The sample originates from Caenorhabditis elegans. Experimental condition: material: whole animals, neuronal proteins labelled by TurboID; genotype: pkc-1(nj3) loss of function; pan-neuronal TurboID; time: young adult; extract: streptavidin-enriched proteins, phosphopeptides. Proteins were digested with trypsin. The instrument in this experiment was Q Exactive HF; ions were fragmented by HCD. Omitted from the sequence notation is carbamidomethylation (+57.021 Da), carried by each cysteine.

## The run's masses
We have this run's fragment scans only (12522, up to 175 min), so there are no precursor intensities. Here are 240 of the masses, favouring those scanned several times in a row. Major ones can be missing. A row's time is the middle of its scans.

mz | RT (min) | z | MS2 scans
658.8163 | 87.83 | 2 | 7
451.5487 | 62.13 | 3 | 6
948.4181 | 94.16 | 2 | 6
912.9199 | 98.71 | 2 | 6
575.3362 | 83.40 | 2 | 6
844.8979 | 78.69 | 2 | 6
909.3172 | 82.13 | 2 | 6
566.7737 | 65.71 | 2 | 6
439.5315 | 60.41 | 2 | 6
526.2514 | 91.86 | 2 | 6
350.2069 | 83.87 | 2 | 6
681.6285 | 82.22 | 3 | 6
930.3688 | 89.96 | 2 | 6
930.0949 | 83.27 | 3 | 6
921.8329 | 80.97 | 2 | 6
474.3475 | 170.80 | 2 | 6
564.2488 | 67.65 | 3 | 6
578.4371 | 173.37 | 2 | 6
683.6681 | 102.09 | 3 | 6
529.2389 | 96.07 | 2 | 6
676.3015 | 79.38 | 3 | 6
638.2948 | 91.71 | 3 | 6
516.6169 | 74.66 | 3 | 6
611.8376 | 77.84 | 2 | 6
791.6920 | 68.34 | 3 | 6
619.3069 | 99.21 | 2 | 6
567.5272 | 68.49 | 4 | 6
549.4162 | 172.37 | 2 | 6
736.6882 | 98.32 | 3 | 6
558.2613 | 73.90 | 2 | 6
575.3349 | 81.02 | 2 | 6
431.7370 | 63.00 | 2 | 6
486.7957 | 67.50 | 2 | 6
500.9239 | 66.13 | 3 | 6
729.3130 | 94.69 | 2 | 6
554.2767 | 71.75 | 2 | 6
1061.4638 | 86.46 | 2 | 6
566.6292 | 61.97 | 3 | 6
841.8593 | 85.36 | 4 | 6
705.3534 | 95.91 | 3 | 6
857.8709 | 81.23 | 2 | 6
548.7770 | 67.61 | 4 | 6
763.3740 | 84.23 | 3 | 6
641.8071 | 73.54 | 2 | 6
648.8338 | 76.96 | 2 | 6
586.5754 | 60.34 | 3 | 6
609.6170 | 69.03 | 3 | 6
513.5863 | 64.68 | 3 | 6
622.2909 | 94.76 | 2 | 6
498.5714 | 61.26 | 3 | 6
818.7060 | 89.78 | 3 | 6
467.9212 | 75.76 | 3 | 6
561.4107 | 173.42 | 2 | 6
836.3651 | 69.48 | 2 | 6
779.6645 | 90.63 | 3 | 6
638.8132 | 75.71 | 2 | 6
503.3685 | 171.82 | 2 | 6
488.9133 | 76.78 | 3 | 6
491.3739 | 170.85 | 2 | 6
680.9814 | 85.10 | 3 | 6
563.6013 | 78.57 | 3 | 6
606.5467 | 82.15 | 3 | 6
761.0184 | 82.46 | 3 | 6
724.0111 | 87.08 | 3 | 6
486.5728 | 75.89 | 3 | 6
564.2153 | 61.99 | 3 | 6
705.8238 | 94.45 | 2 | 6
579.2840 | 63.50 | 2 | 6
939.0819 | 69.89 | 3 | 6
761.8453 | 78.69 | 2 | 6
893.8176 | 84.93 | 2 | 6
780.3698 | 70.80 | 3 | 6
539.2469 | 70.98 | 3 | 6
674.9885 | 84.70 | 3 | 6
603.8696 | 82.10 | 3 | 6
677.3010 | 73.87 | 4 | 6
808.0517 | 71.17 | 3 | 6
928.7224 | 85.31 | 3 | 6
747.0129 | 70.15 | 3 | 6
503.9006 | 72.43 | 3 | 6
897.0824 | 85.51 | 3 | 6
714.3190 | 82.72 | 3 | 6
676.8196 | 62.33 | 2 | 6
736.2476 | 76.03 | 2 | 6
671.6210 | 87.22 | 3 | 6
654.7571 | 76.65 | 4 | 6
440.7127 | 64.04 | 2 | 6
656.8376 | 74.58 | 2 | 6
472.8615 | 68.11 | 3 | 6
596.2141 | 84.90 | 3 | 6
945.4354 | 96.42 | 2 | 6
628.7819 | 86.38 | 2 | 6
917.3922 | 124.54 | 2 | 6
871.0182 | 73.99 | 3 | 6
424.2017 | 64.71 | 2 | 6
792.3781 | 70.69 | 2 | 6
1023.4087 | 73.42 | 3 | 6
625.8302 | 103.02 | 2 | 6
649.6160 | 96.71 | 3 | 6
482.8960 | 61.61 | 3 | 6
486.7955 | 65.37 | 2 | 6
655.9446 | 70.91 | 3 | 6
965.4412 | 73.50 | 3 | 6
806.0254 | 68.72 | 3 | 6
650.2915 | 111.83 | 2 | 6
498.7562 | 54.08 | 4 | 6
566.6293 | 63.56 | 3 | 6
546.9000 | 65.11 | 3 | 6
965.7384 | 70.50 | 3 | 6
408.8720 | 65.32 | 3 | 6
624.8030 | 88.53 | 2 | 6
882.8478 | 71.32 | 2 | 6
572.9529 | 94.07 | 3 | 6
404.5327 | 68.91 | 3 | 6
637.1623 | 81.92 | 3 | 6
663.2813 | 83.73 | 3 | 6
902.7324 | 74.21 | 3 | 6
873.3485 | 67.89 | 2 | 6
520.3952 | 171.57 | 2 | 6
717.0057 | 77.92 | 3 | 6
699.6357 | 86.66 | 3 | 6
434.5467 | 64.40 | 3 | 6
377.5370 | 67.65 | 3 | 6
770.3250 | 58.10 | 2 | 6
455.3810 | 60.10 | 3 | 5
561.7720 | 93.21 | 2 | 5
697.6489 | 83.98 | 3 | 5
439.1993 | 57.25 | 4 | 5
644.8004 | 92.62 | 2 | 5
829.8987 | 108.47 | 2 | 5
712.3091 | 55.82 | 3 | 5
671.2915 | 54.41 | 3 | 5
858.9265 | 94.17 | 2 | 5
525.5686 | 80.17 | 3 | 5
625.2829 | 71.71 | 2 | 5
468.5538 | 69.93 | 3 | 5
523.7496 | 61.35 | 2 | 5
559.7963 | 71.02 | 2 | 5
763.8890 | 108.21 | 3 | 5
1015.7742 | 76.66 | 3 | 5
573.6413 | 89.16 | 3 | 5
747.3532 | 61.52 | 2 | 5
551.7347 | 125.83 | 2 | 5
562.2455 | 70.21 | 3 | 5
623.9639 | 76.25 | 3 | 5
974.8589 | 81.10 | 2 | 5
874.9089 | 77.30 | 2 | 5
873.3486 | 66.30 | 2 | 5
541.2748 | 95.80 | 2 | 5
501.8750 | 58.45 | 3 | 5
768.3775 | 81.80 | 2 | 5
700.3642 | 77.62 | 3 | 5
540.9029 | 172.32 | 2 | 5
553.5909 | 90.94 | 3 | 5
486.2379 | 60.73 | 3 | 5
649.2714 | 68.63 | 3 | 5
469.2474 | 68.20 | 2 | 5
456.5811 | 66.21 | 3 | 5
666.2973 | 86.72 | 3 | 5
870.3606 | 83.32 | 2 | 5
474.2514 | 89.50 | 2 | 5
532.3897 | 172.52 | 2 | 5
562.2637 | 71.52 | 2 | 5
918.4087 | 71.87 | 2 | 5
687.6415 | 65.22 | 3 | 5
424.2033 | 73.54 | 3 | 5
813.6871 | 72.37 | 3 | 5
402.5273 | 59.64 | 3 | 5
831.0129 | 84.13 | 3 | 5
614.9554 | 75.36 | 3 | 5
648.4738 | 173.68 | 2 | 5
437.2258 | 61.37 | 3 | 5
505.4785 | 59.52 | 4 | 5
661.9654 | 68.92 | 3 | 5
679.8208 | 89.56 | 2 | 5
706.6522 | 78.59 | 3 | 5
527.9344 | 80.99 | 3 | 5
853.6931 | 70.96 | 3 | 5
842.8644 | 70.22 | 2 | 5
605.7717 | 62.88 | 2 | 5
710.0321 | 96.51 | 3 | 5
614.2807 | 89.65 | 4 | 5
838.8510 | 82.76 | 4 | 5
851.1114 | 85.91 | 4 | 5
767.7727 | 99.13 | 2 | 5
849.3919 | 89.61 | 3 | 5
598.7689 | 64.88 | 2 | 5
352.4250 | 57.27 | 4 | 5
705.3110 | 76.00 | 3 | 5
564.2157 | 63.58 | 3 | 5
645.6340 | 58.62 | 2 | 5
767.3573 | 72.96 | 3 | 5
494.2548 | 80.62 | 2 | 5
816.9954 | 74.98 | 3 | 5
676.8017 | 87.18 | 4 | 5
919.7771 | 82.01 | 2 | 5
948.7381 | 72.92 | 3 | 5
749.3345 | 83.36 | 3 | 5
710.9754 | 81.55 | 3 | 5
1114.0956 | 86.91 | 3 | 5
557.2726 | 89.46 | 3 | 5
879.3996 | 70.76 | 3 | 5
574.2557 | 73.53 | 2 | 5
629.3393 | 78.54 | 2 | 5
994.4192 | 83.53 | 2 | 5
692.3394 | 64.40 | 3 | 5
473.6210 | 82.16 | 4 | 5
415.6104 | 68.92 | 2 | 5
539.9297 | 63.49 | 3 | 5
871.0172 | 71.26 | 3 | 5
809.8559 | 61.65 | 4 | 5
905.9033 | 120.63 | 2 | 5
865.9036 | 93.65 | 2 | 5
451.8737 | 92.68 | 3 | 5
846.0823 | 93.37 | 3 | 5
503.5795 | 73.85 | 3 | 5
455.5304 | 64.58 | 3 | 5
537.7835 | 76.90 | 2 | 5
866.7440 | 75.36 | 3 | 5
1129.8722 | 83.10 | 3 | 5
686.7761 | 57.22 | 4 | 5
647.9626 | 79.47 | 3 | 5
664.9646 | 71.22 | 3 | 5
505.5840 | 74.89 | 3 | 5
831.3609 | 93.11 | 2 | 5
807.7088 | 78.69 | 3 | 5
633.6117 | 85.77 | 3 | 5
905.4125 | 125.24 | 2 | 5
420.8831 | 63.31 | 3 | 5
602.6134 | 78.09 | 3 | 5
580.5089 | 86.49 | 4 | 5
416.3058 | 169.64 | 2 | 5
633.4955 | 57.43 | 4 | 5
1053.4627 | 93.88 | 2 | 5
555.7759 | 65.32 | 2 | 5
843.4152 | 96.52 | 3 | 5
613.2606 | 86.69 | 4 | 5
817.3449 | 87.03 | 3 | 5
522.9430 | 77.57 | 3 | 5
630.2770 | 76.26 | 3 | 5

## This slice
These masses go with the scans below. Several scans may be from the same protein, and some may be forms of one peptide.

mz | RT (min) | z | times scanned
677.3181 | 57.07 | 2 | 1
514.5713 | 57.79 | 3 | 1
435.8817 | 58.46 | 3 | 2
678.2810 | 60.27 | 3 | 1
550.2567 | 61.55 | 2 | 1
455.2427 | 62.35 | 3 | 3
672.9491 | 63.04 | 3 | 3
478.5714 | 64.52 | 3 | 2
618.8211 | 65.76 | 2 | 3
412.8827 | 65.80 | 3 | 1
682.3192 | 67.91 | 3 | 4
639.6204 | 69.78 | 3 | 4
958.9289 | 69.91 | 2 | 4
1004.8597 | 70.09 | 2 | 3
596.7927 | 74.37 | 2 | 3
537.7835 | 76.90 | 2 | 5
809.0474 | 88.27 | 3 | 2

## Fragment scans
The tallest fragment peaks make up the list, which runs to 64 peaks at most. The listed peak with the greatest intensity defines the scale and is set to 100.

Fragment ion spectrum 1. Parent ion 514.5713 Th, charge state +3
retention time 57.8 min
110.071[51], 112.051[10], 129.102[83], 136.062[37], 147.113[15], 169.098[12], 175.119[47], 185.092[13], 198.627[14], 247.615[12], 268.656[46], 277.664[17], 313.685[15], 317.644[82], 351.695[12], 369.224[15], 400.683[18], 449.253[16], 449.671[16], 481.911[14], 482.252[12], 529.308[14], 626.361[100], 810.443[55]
Best candidate: RRT[Phospho]AS[Phospho]PSPSAPVR
How sure: 0.80
Alternative assignments: RRT[Phospho]ASPS[Phospho]PSAPVR [0.05]; none of these [0.15]
These differ only in where the modification sits.
Protein: Hemiasterlin resistant protein 1 (har-1, Q09254)
Marked peaks for the leading candidate: 175.119 = y1, 529.308 = y5, 626.361 = y6, 313.685 = y6(2+), 810.443 = y8, 247.615 = b3(2+), 198.627 = b3-98(2+), 317.644 = b5-98(2+), 449.671 = b7-18(2+), 481.911 = precursor-98(3+), 169.098 = AP internal, 185.092 = PS internal

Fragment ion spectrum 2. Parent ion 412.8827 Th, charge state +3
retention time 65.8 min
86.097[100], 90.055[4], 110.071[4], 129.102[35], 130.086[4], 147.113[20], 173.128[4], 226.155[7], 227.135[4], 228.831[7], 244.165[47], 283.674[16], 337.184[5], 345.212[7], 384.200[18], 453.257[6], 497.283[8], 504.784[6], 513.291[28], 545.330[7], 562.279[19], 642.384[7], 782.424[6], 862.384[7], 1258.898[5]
Best candidate: LSRAS[Phospho]PSLTPK
How sure: 0.85
Alternative assignments: LS[Phospho]RASPSLTPK [0.10]
These differ only in where the modification sits.
Protein: RAVE complex protein Rav1 C-terminal domain-containing protein (rbc-1, A0A4V0IKJ4)
Marked peaks for the leading candidate: 147.113 = y1, 244.165 = y2, 345.212 = y3, 545.330 = y5, 642.384 = y6, 562.279 = y10(2+), 129.102 = y1-18, 130.086 = y1-17, 226.155 = y2-18, 513.291 = y10-98(2+), 497.283 = b5-98, 173.128 = a2, 86.097 = imm(L/I)

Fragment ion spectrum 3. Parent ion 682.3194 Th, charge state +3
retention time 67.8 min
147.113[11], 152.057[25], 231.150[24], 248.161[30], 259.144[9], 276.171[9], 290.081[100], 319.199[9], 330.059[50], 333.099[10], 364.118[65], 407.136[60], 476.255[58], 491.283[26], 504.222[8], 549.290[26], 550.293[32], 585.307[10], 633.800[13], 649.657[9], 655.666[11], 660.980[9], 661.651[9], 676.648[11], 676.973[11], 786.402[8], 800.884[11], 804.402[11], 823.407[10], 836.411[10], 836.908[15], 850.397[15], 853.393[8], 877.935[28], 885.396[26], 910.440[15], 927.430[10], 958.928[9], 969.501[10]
Best candidate: KFAEVERPAS[Phospho]PM[Oxidation]DTAATK
How sure: 0.99
Protein: RIIa domain-containing protein (CELE_F39H12.3, Q20199)
Marked peaks: 147.113 = y1, 248.161 = y2, 319.199 = y3, 491.283 = y5, 850.397 = y8, 885.396 = y16(2+), 958.928 = y17(2+), 276.171 = b2, 476.255 = b4, 786.402 = y8-64, 800.884 = y15-98(2+), 836.411 = y16-98(2+), 853.393 = y16-64(2+), 259.144 = b2-17, 549.290 = b10-98(2+), 649.657 = precursor-98(3+), 676.648 = precursor-17(3+), 364.118 = M[Oxidation]DT internal, 836.908 = y16-98(2+) 13C

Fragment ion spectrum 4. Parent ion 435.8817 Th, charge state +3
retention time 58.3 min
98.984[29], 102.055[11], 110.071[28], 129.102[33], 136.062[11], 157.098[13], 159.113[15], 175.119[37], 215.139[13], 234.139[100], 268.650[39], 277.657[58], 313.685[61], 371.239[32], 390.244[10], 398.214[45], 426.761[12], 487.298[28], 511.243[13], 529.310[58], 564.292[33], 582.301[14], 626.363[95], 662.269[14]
Best candidate: RTAS[Phospho]PSPSAPVR
How sure: 0.80
Alternative assignments: RT[Phospho]ASPSPSAPVR [0.10]
These differ only in where the modification sits.
Protein: Hemiasterlin resistant protein 1 (har-1, Q09254)
Marked peaks for the leading candidate: 175.119 = y1, 371.239 = y3, 529.310 = y5, 626.363 = y6, 313.685 = y6(2+), 398.214 = b4-98, 582.301 = b6-98, 662.269 = b6-18

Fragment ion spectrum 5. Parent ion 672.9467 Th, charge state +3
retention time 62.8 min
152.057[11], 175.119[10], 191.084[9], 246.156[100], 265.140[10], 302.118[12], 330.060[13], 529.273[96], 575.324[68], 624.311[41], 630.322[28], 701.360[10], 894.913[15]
Best candidate: MS[Phospho]TVDREDSTNATPADAR
How sure: 0.35
Alternative assignments: MSTVDREDS[Phospho]TNATPADAR [0.25]; MST[Phospho]VDREDSTNATPADAR [0.20]; MSTVDREDST[Phospho]NATPADAR [0.10]
These differ only in where the modification sits.
Protein: RAVE complex protein Rav1 C-terminal domain-containing protein (rbc-1, A0A4V0IKJ4)
Marked peaks for the leading candidate: 175.119 = y1, 246.156 = y2, 529.273 = y5, 265.140 = y5(2+), 630.322 = y6, 701.360 = y7, 302.118 = b3-98

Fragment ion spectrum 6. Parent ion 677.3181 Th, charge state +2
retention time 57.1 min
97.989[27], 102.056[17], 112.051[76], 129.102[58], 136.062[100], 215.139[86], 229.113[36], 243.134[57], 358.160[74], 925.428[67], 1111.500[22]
Best candidate: IEDAPTTSS[Phospho]PKK
How sure: 0.35
Alternative assignments: IEDAPTTS[Phospho]SPKK [0.25]; IEDAPTT[Phospho]SSPKK [0.15]; IEDAPT[Phospho]TSSPKK [0.10]
These differ only in where the modification sits.
Protein: Protein sumv-2 (sumv-2, Q22992)
Marked peaks for the leading candidate: 925.428 = y8, 1111.500 = y10, 243.134 = b2, 358.160 = b3, 129.102 = y1-18, 215.139 = a2, 102.056 = imm(E)

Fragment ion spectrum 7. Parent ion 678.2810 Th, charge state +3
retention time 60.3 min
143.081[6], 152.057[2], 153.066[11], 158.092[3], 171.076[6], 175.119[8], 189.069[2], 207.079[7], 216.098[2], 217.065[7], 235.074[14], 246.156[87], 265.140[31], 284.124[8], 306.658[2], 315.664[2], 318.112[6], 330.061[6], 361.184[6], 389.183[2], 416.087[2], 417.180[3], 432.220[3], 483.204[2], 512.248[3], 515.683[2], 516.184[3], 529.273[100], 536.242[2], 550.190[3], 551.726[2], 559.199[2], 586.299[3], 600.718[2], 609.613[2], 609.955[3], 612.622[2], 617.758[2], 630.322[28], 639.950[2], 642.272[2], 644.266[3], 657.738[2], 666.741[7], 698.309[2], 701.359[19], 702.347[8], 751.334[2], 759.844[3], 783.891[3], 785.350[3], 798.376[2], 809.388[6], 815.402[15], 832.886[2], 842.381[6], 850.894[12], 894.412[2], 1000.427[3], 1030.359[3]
Best candidate: M[Oxidation]ST[Phospho]VDREDSTNATPADAR
How sure: 0.95
Protein: RAVE complex protein Rav1 C-terminal domain-containing protein (rbc-1, A0A4V0IKJ4)
Marked peaks: 175.119 = y1, 246.156 = y2, 361.184 = y3, 432.220 = y4, 529.273 = y5, 265.140 = y5(2+), 630.322 = y6, 315.664 = y6(2+), 701.359 = y7, 815.402 = y8, 759.844 = y14(2+), 235.074 = b2, 416.087 = b3, 1030.359 = b8, 515.683 = b8(2+), 559.199 = b9(2+), 666.741 = b11(2+), 158.092 = y1-17, 512.248 = y5-17, 306.658 = y6-18(2+), 798.376 = y8-17, 751.334 = y14-17(2+), 850.894 = y16-98(2+), 894.412 = y17-98(2+), 171.076 = b2-64, 217.065 = b2-18, 318.112 = b3-98, 417.180 = b4-98, 550.190 = b9-18(2+), 600.718 = b10-18(2+), 617.758 = b11-98(2+), 657.738 = b11-18(2+), 207.079 = a2, 216.098 = TN internal, 284.124 = PAD internal, 516.184 = b8(2+) 13C

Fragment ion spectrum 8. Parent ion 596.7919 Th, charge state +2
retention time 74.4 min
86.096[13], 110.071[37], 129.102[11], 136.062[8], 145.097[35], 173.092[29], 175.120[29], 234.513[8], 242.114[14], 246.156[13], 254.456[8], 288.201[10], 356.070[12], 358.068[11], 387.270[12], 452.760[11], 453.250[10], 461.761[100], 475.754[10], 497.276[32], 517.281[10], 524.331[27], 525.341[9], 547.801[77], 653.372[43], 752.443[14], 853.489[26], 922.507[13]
Best candidate: TAS[Phospho]TVEHVIR
How sure: 0.99
Protein: MRG domain-containing protein (nhj-1, O45625)
Marked peaks: 175.120 = y1, 288.201 = y2, 387.270 = y3, 524.331 = y4, 653.372 = y5, 752.443 = y6, 853.489 = y7, 173.092 = b2, 922.507 = y8-98, 461.761 = y8-98(2+), 497.276 = y9-98(2+), 242.114 = b3-98, 145.097 = a2, 547.801 = precursor-98(2+), 86.096 = imm(L/I), 110.071 = imm(H)

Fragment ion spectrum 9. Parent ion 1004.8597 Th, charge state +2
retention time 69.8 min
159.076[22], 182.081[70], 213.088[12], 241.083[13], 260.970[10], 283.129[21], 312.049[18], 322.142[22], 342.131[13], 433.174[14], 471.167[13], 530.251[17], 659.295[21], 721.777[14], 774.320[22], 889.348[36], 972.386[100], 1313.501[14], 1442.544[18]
Best candidate: CRVNEDDT[Phospho]PDEEEGTY
How sure: 0.99
Protein: N-terminal methionine N(alpha)-acetyltransferase NatC (natc-2, O16486)
Marked peaks: 182.081 = y1, 283.129 = y2, 530.251 = b4, 659.295 = b5, 774.320 = b6, 889.348 = b7, 322.142 = y3-18, 972.386 = b8-98, 1313.501 = b11-98, 1442.544 = b12-98, 721.777 = b12-98(2+), 159.076 = GT internal, 213.088 = PD internal, 342.131 = PDE internal

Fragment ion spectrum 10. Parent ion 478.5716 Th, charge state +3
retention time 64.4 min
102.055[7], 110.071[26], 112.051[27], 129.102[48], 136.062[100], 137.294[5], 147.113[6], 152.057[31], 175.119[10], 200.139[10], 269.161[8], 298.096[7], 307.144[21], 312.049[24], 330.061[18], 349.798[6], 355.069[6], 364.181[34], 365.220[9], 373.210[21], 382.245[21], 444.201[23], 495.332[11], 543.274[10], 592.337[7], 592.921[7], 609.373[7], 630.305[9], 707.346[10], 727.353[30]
Best candidate: KAS[Phospho]IINPSVHCK
How sure: 0.99
Protein: mRNA stability protein (ensa-1, Q9XU56)
Marked peaks: 147.113 = y1, 307.144 = y2, 444.201 = y3, 543.274 = y4, 630.305 = y5, 727.353 = y6, 364.181 = y6(2+), 200.139 = b2, 707.346 = b6, 129.102 = y1-18, 269.161 = b3-98, 382.245 = b4-98, 495.332 = b5-98, 609.373 = b6-98, 298.096 = HC internal, 110.071 = imm(H)

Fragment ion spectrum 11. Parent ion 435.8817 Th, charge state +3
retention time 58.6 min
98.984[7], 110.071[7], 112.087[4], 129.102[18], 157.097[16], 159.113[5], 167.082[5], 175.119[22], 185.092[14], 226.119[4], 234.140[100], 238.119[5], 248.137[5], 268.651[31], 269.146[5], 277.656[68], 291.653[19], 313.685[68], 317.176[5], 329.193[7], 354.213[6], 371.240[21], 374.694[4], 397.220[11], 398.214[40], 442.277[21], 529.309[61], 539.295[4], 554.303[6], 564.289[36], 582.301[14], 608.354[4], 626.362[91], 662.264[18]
Best candidate: RTAS[Phospho]PSPSAPVR
How sure: 0.98
Protein: Hemiasterlin resistant protein 1 (har-1, Q09254)
Marked peaks: 175.119 = y1, 371.240 = y3, 442.277 = y4, 529.309 = y5, 626.362 = y6, 313.685 = y6(2+), 329.193 = b3, 354.213 = y3-17, 608.354 = y6-18, 398.214 = b4-98, 248.137 = b5-98(2+), 582.301 = b6-98, 662.264 = b6-18, 291.653 = b6-98(2+), 157.097 = PS-28 internal, 167.082 = PS-18 internal, 185.092 = PS internal, 112.087 = imm(R-17)

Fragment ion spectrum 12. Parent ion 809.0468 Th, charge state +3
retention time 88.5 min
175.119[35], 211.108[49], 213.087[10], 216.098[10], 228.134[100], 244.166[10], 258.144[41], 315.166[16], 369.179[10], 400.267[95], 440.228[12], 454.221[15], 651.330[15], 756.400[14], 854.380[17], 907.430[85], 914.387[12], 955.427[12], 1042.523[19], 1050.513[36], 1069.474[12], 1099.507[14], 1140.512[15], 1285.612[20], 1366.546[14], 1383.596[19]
Best candidate: no peptide assigned

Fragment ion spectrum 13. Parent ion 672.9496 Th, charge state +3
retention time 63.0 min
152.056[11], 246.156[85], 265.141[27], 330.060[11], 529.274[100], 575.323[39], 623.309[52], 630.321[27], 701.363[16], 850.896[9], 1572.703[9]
Best candidate: MSTVDREDS[Phospho]TNATPADAR
How sure: 0.40
Alternative assignments: MST[Phospho]VDREDSTNATPADAR [0.30]; MSTVDREDST[Phospho]NATPADAR [0.15]; MS[Phospho]TVDREDSTNATPADAR [0.05]
These differ only in where the modification sits.
Protein: RAVE complex protein Rav1 C-terminal domain-containing protein (rbc-1, A0A4V0IKJ4)
Marked peaks for the leading candidate: 246.156 = y2, 529.274 = y5, 265.141 = y5(2+), 630.321 = y6, 701.363 = y7, 850.896 = y16-98(2+)

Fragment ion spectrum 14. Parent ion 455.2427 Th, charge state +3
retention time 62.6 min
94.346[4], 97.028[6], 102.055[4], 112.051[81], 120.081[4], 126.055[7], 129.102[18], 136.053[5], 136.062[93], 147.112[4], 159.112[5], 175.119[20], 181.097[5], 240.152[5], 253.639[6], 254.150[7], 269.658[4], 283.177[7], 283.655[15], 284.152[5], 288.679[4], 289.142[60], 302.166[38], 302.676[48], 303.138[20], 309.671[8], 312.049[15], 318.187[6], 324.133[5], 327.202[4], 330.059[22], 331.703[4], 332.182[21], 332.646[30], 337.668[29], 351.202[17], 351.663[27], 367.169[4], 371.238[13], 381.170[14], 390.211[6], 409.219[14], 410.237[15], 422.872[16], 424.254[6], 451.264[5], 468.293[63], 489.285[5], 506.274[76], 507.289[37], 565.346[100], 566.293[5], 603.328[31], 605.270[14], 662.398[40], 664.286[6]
Best candidate: TKT[Phospho]PPPPPPPVR
How sure: 0.60
Alternative assignments: T[Phospho]KTPPPPPPPVR [0.35]
These differ only in where the modification sits.
Protein: Isoform b of Protein pat-12 (pat-12, Q95QA6-2)
Marked peaks for the leading candidate: 175.119 = y1, 371.238 = y3, 468.293 = y4, 565.346 = y5, 283.177 = y5(2+), 662.398 = y6, 331.703 = y6(2+), 605.270 = b5, 303.138 = b5(2+), 351.663 = b6(2+), 451.264 = y4-17, 410.237 = b4-98, 507.289 = b5-98, 254.150 = b5-98(2+), 302.676 = b6-98(2+), 351.202 = b7-98(2+)

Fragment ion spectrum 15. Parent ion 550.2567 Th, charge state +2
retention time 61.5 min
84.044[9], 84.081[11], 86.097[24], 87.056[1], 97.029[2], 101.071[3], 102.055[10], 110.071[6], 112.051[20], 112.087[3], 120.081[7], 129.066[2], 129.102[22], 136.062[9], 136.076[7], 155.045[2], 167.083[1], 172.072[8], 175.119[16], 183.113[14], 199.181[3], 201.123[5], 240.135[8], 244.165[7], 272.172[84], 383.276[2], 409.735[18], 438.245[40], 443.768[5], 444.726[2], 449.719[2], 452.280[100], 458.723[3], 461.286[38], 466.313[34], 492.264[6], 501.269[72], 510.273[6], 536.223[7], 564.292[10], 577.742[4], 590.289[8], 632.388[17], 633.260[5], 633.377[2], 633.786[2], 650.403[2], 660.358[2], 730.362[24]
Best candidate: ILRT[Phospho]PS[Phospho]PR
How sure: 0.99
Protein: RAVE complex protein Rav1 C-terminal domain-containing protein (rbc-1, A0A4V0IKJ4)
Marked peaks: 175.119 = y1, 272.172 = y2, 536.223 = y4, 383.276 = b3, 564.292 = b4, 438.245 = y4-98, 444.726 = y7-98(2+), 466.313 = b4-98, 730.362 = b6-98, 199.181 = a2, 501.269 = precursor-98(2+), 86.097 = imm(L/I), 112.087 = imm(R-17)

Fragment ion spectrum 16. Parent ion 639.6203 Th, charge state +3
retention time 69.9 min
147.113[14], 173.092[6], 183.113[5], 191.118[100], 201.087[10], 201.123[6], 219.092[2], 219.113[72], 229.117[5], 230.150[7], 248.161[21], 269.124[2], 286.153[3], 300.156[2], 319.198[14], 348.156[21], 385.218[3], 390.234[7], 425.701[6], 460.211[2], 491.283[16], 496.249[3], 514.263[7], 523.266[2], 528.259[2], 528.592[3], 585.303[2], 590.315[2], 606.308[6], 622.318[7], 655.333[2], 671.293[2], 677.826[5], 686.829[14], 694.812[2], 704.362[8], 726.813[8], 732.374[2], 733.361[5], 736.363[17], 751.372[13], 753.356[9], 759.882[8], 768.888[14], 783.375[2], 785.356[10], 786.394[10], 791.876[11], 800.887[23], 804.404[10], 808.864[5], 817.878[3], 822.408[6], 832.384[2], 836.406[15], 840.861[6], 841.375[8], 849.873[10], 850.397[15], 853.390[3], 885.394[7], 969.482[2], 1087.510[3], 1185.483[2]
Compared with scan 3, this peptide measures about 128.10 Da lighter. Shared peaks include that scan's y1, y2, y3, y5, y8 and y16(2+). Shifted by that mass: that scan's b4 to 348.156 (b3 here).
Best candidate: FAEVERPAS[Phospho]PM[Oxidation]DTAATK
How sure: 0.99
Protein: RIIa domain-containing protein (CELE_F39H12.3, Q20199)
Marked peaks: 147.113 = y1, 248.161 = y2, 319.198 = y3, 390.234 = y4, 491.283 = y5, 606.308 = y6, 850.397 = y8, 425.701 = y8(2+), 1185.483 = y11, 671.293 = y12(2+), 785.356 = y14(2+), 849.873 = y15(2+), 885.394 = y16(2+), 219.113 = b2, 348.156 = b3, 732.374 = b6, 230.150 = y2-18, 832.384 = y8-18, 460.211 = y9-98(2+), 1087.510 = y11-98, 686.829 = y13-98(2+), 726.813 = y13-18(2+), 736.363 = y14-98(2+), 753.356 = y14-64(2+), 800.887 = y15-98(2+), 817.878 = y15-64(2+), 840.861 = y15-18(2+), 836.406 = y16-98(2+), 853.390 = y16-64(2+), 969.482 = b9-98, 191.118 = a2, 173.092 = TA internal, 201.087 = AE internal, 201.123 = EV-28 internal, 229.117 = EV internal, 286.153 = ER internal, 300.156 = AEV internal, 385.218 = VER internal, 514.263 = EVER internal

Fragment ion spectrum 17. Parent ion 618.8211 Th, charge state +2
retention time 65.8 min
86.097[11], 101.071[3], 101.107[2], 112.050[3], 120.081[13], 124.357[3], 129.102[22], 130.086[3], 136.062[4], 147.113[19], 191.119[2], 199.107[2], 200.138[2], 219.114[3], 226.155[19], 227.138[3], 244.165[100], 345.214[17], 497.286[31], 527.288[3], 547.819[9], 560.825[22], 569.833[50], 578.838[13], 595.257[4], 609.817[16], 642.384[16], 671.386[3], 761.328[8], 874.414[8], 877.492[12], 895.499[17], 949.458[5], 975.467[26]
The same neutral mass as scan 2, in a different charge state and at about the same time. Shared peaks include scan 2's y1, y2, y3 and y6.
Best candidate: LSRAS[Phospho]PSLTPK
How sure: 0.70
Alternative assignments: LS[Phospho]RASPSLTPK [0.15]
These differ only in where the modification sits.
Protein: RAVE complex protein Rav1 C-terminal domain-containing protein (rbc-1, A0A4V0IKJ4)
Marked peaks for the leading candidate: 147.113 = y1, 244.165 = y2, 345.214 = y3, 642.384 = y6, 595.257 = b5, 129.102 = y1-18, 130.086 = y1-17, 226.155 = y2-18, 227.138 = y2-17, 497.286 = b5-98, 761.328 = b7-18, 874.414 = b8-18, 895.499 = b9-98, 975.467 = b9-18, 569.833 = precursor-98(2+), 609.817 = precursor-18(2+), 199.107 = TP internal, 86.097 = imm(L/I), 101.107 = imm(K)

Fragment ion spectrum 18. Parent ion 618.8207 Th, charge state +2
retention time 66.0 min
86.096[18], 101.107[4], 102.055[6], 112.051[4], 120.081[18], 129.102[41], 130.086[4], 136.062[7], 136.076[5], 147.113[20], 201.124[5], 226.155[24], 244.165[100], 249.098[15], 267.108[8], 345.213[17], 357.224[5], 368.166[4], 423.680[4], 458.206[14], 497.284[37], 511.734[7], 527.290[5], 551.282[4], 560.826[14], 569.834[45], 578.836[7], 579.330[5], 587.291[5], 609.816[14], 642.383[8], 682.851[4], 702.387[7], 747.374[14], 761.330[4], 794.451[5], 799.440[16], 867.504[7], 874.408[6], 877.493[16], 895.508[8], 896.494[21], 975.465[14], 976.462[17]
Same neutral mass as scan 2, in a different charge state and at about the same time. Recurring here: that scan's y1, y2, y3 and y6.
Best candidate: LSRAS[Phospho]PSLTPK
How sure: 0.98
Protein: RAVE complex protein Rav1 C-terminal domain-containing protein (rbc-1, A0A4V0IKJ4)
Marked peaks: 147.113 = y1, 244.165 = y2, 345.213 = y3, 642.383 = y6, 201.124 = b2, 357.224 = b3, 129.102 = y1-18, 130.086 = y1-17, 226.155 = y2-18, 497.284 = b5-98, 761.330 = b7-18, 794.451 = b8-98, 975.465 = b9-18, 569.834 = precursor-98(2+), 609.816 = precursor-18(2+), 86.096 = imm(L/I), 101.107 = imm(K), 976.462 = b9-18 13C

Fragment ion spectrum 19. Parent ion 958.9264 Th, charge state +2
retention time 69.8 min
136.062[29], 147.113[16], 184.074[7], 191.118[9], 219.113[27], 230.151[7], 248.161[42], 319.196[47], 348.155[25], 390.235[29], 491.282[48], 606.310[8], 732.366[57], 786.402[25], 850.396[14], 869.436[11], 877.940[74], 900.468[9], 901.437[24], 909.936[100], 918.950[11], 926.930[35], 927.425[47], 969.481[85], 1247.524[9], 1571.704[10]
The same neutral mass as scan 16, at another charge and at about the same time. Shared peaks include that scan's b6, y1, y2, y3, y4, y5, y6 and y8.
Best candidate: FAEVERPAS[Phospho]PM[Oxidation]DTAATK
How sure: 0.99
Protein: RIIa domain-containing protein (CELE_F39H12.3, Q20199)
Marked peaks: 147.113 = y1, 248.161 = y2, 319.196 = y3, 390.235 = y4, 491.282 = y5, 606.310 = y6, 850.396 = y8, 219.113 = b2, 348.155 = b3, 732.366 = b6, 230.151 = y2-18, 786.402 = y8-64, 969.481 = b9-98, 1571.704 = b15-98, 191.118 = a2, 909.936 = precursor-98(2+), 926.930 = precursor-64(2+), 927.425 = precursor-64(2+) 13C

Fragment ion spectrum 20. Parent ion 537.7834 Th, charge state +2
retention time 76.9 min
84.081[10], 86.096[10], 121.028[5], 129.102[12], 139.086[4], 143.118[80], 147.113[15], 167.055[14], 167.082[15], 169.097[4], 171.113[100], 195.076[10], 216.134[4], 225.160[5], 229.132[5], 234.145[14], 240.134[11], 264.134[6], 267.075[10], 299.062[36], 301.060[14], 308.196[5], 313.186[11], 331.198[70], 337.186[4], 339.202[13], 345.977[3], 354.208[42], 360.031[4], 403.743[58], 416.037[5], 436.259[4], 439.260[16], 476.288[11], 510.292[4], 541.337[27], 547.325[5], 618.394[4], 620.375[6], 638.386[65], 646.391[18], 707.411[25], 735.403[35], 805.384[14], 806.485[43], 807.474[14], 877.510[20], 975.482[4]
Best candidate: VAVS[Phospho]PPLPSK
How sure: 0.99
Protein: Uncharacterized protein (CELE_W05B5.1, F5GUG7)
Marked peaks: 147.113 = y1, 234.145 = y2, 331.198 = y3, 541.337 = y5, 638.386 = y6, 805.384 = y7, 975.482 = y9, 171.113 = b2, 129.102 = y1-18, 216.134 = y2-18, 313.186 = y3-18, 620.375 = y6-18, 707.411 = y7-98, 354.208 = y7-98(2+), 403.743 = y8-98(2+), 877.510 = y9-98, 439.260 = y9-98(2+), 339.202 = b4-98, 436.259 = b5-98, 646.391 = b7-98, 143.118 = a2, 267.075 = VS[Phospho] internal, 308.196 = PPL internal, 84.081 = imm(K-17), 86.096 = imm(L/I)

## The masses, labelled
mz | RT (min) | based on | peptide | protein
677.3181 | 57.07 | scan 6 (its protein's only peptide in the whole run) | IEDAPTTSS[Phospho]PKK (site uncertain) | sumv-2 (rests on one peptide)
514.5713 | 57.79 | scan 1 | RRT[Phospho]AS[Phospho]PSPSAPVR (site uncertain) | har-1
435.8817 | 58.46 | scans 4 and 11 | RTAS[Phospho]PSPSAPVR | har-1
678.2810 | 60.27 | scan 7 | M[Oxidation]ST[Phospho]VDREDSTNATPADAR | rbc-1
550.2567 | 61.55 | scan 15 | ILRT[Phospho]PS[Phospho]PR | rbc-1
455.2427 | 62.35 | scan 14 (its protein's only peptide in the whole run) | TKT[Phospho]PPPPPPPVR (site uncertain) | pat-12 (rests on one peptide)
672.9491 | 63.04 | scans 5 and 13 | MSTVDREDS[Phospho]TNATPADAR (site uncertain) | rbc-1
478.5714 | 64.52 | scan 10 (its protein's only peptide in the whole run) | KAS[Phospho]IINPSVHCK | ensa-1 (rests on one peptide)
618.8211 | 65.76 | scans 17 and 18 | LSRAS[Phospho]PSLTPK | rbc-1
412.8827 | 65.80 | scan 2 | LSRAS[Phospho]PSLTPK (site uncertain) | rbc-1
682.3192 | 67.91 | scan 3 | KFAEVERPAS[Phospho]PM[Oxidation]DTAATK | RIIa domain-containing protein (Q20199)
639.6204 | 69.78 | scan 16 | FAEVERPAS[Phospho]PM[Oxidation]DTAATK | RIIa domain-containing protein (Q20199)
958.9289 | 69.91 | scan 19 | FAEVERPAS[Phospho]PM[Oxidation]DTAATK | RIIa domain-containing protein (Q20199)
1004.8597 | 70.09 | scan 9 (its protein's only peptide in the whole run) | CRVNEDDT[Phospho]PDEEEGTY | natc-2 (rests on one peptide)
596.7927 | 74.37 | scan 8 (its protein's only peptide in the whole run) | TAS[Phospho]TVEHVIR | nhj-1 (rests on one peptide)
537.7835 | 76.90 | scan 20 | VAVS[Phospho]PPLPSK | Uncharacterized protein (F5GUG7)
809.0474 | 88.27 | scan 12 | unknown | -

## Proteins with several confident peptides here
- Scans 1, 4 and 11: 2 peptides of Hemiasterlin resistant protein 1 (har-1, Q09254). These scans cover residues 4-16 of its 154 residues.
- Scans 2, 5, 7, 13, 15, 17 and 18: 3 peptides of RAVE complex protein Rav1 C-terminal domain-containing protein (rbc-1, A0A4V0IKJ4). These scans cover residues 754-761, 1379-1396 and 2113-2123 of its 3029 residues.
- Scans 3, 16 and 19: 2 peptides of RIIa domain-containing protein (CELE_F39H12.3, Q20199). These scans cover residues 70-87 of its 210 residues.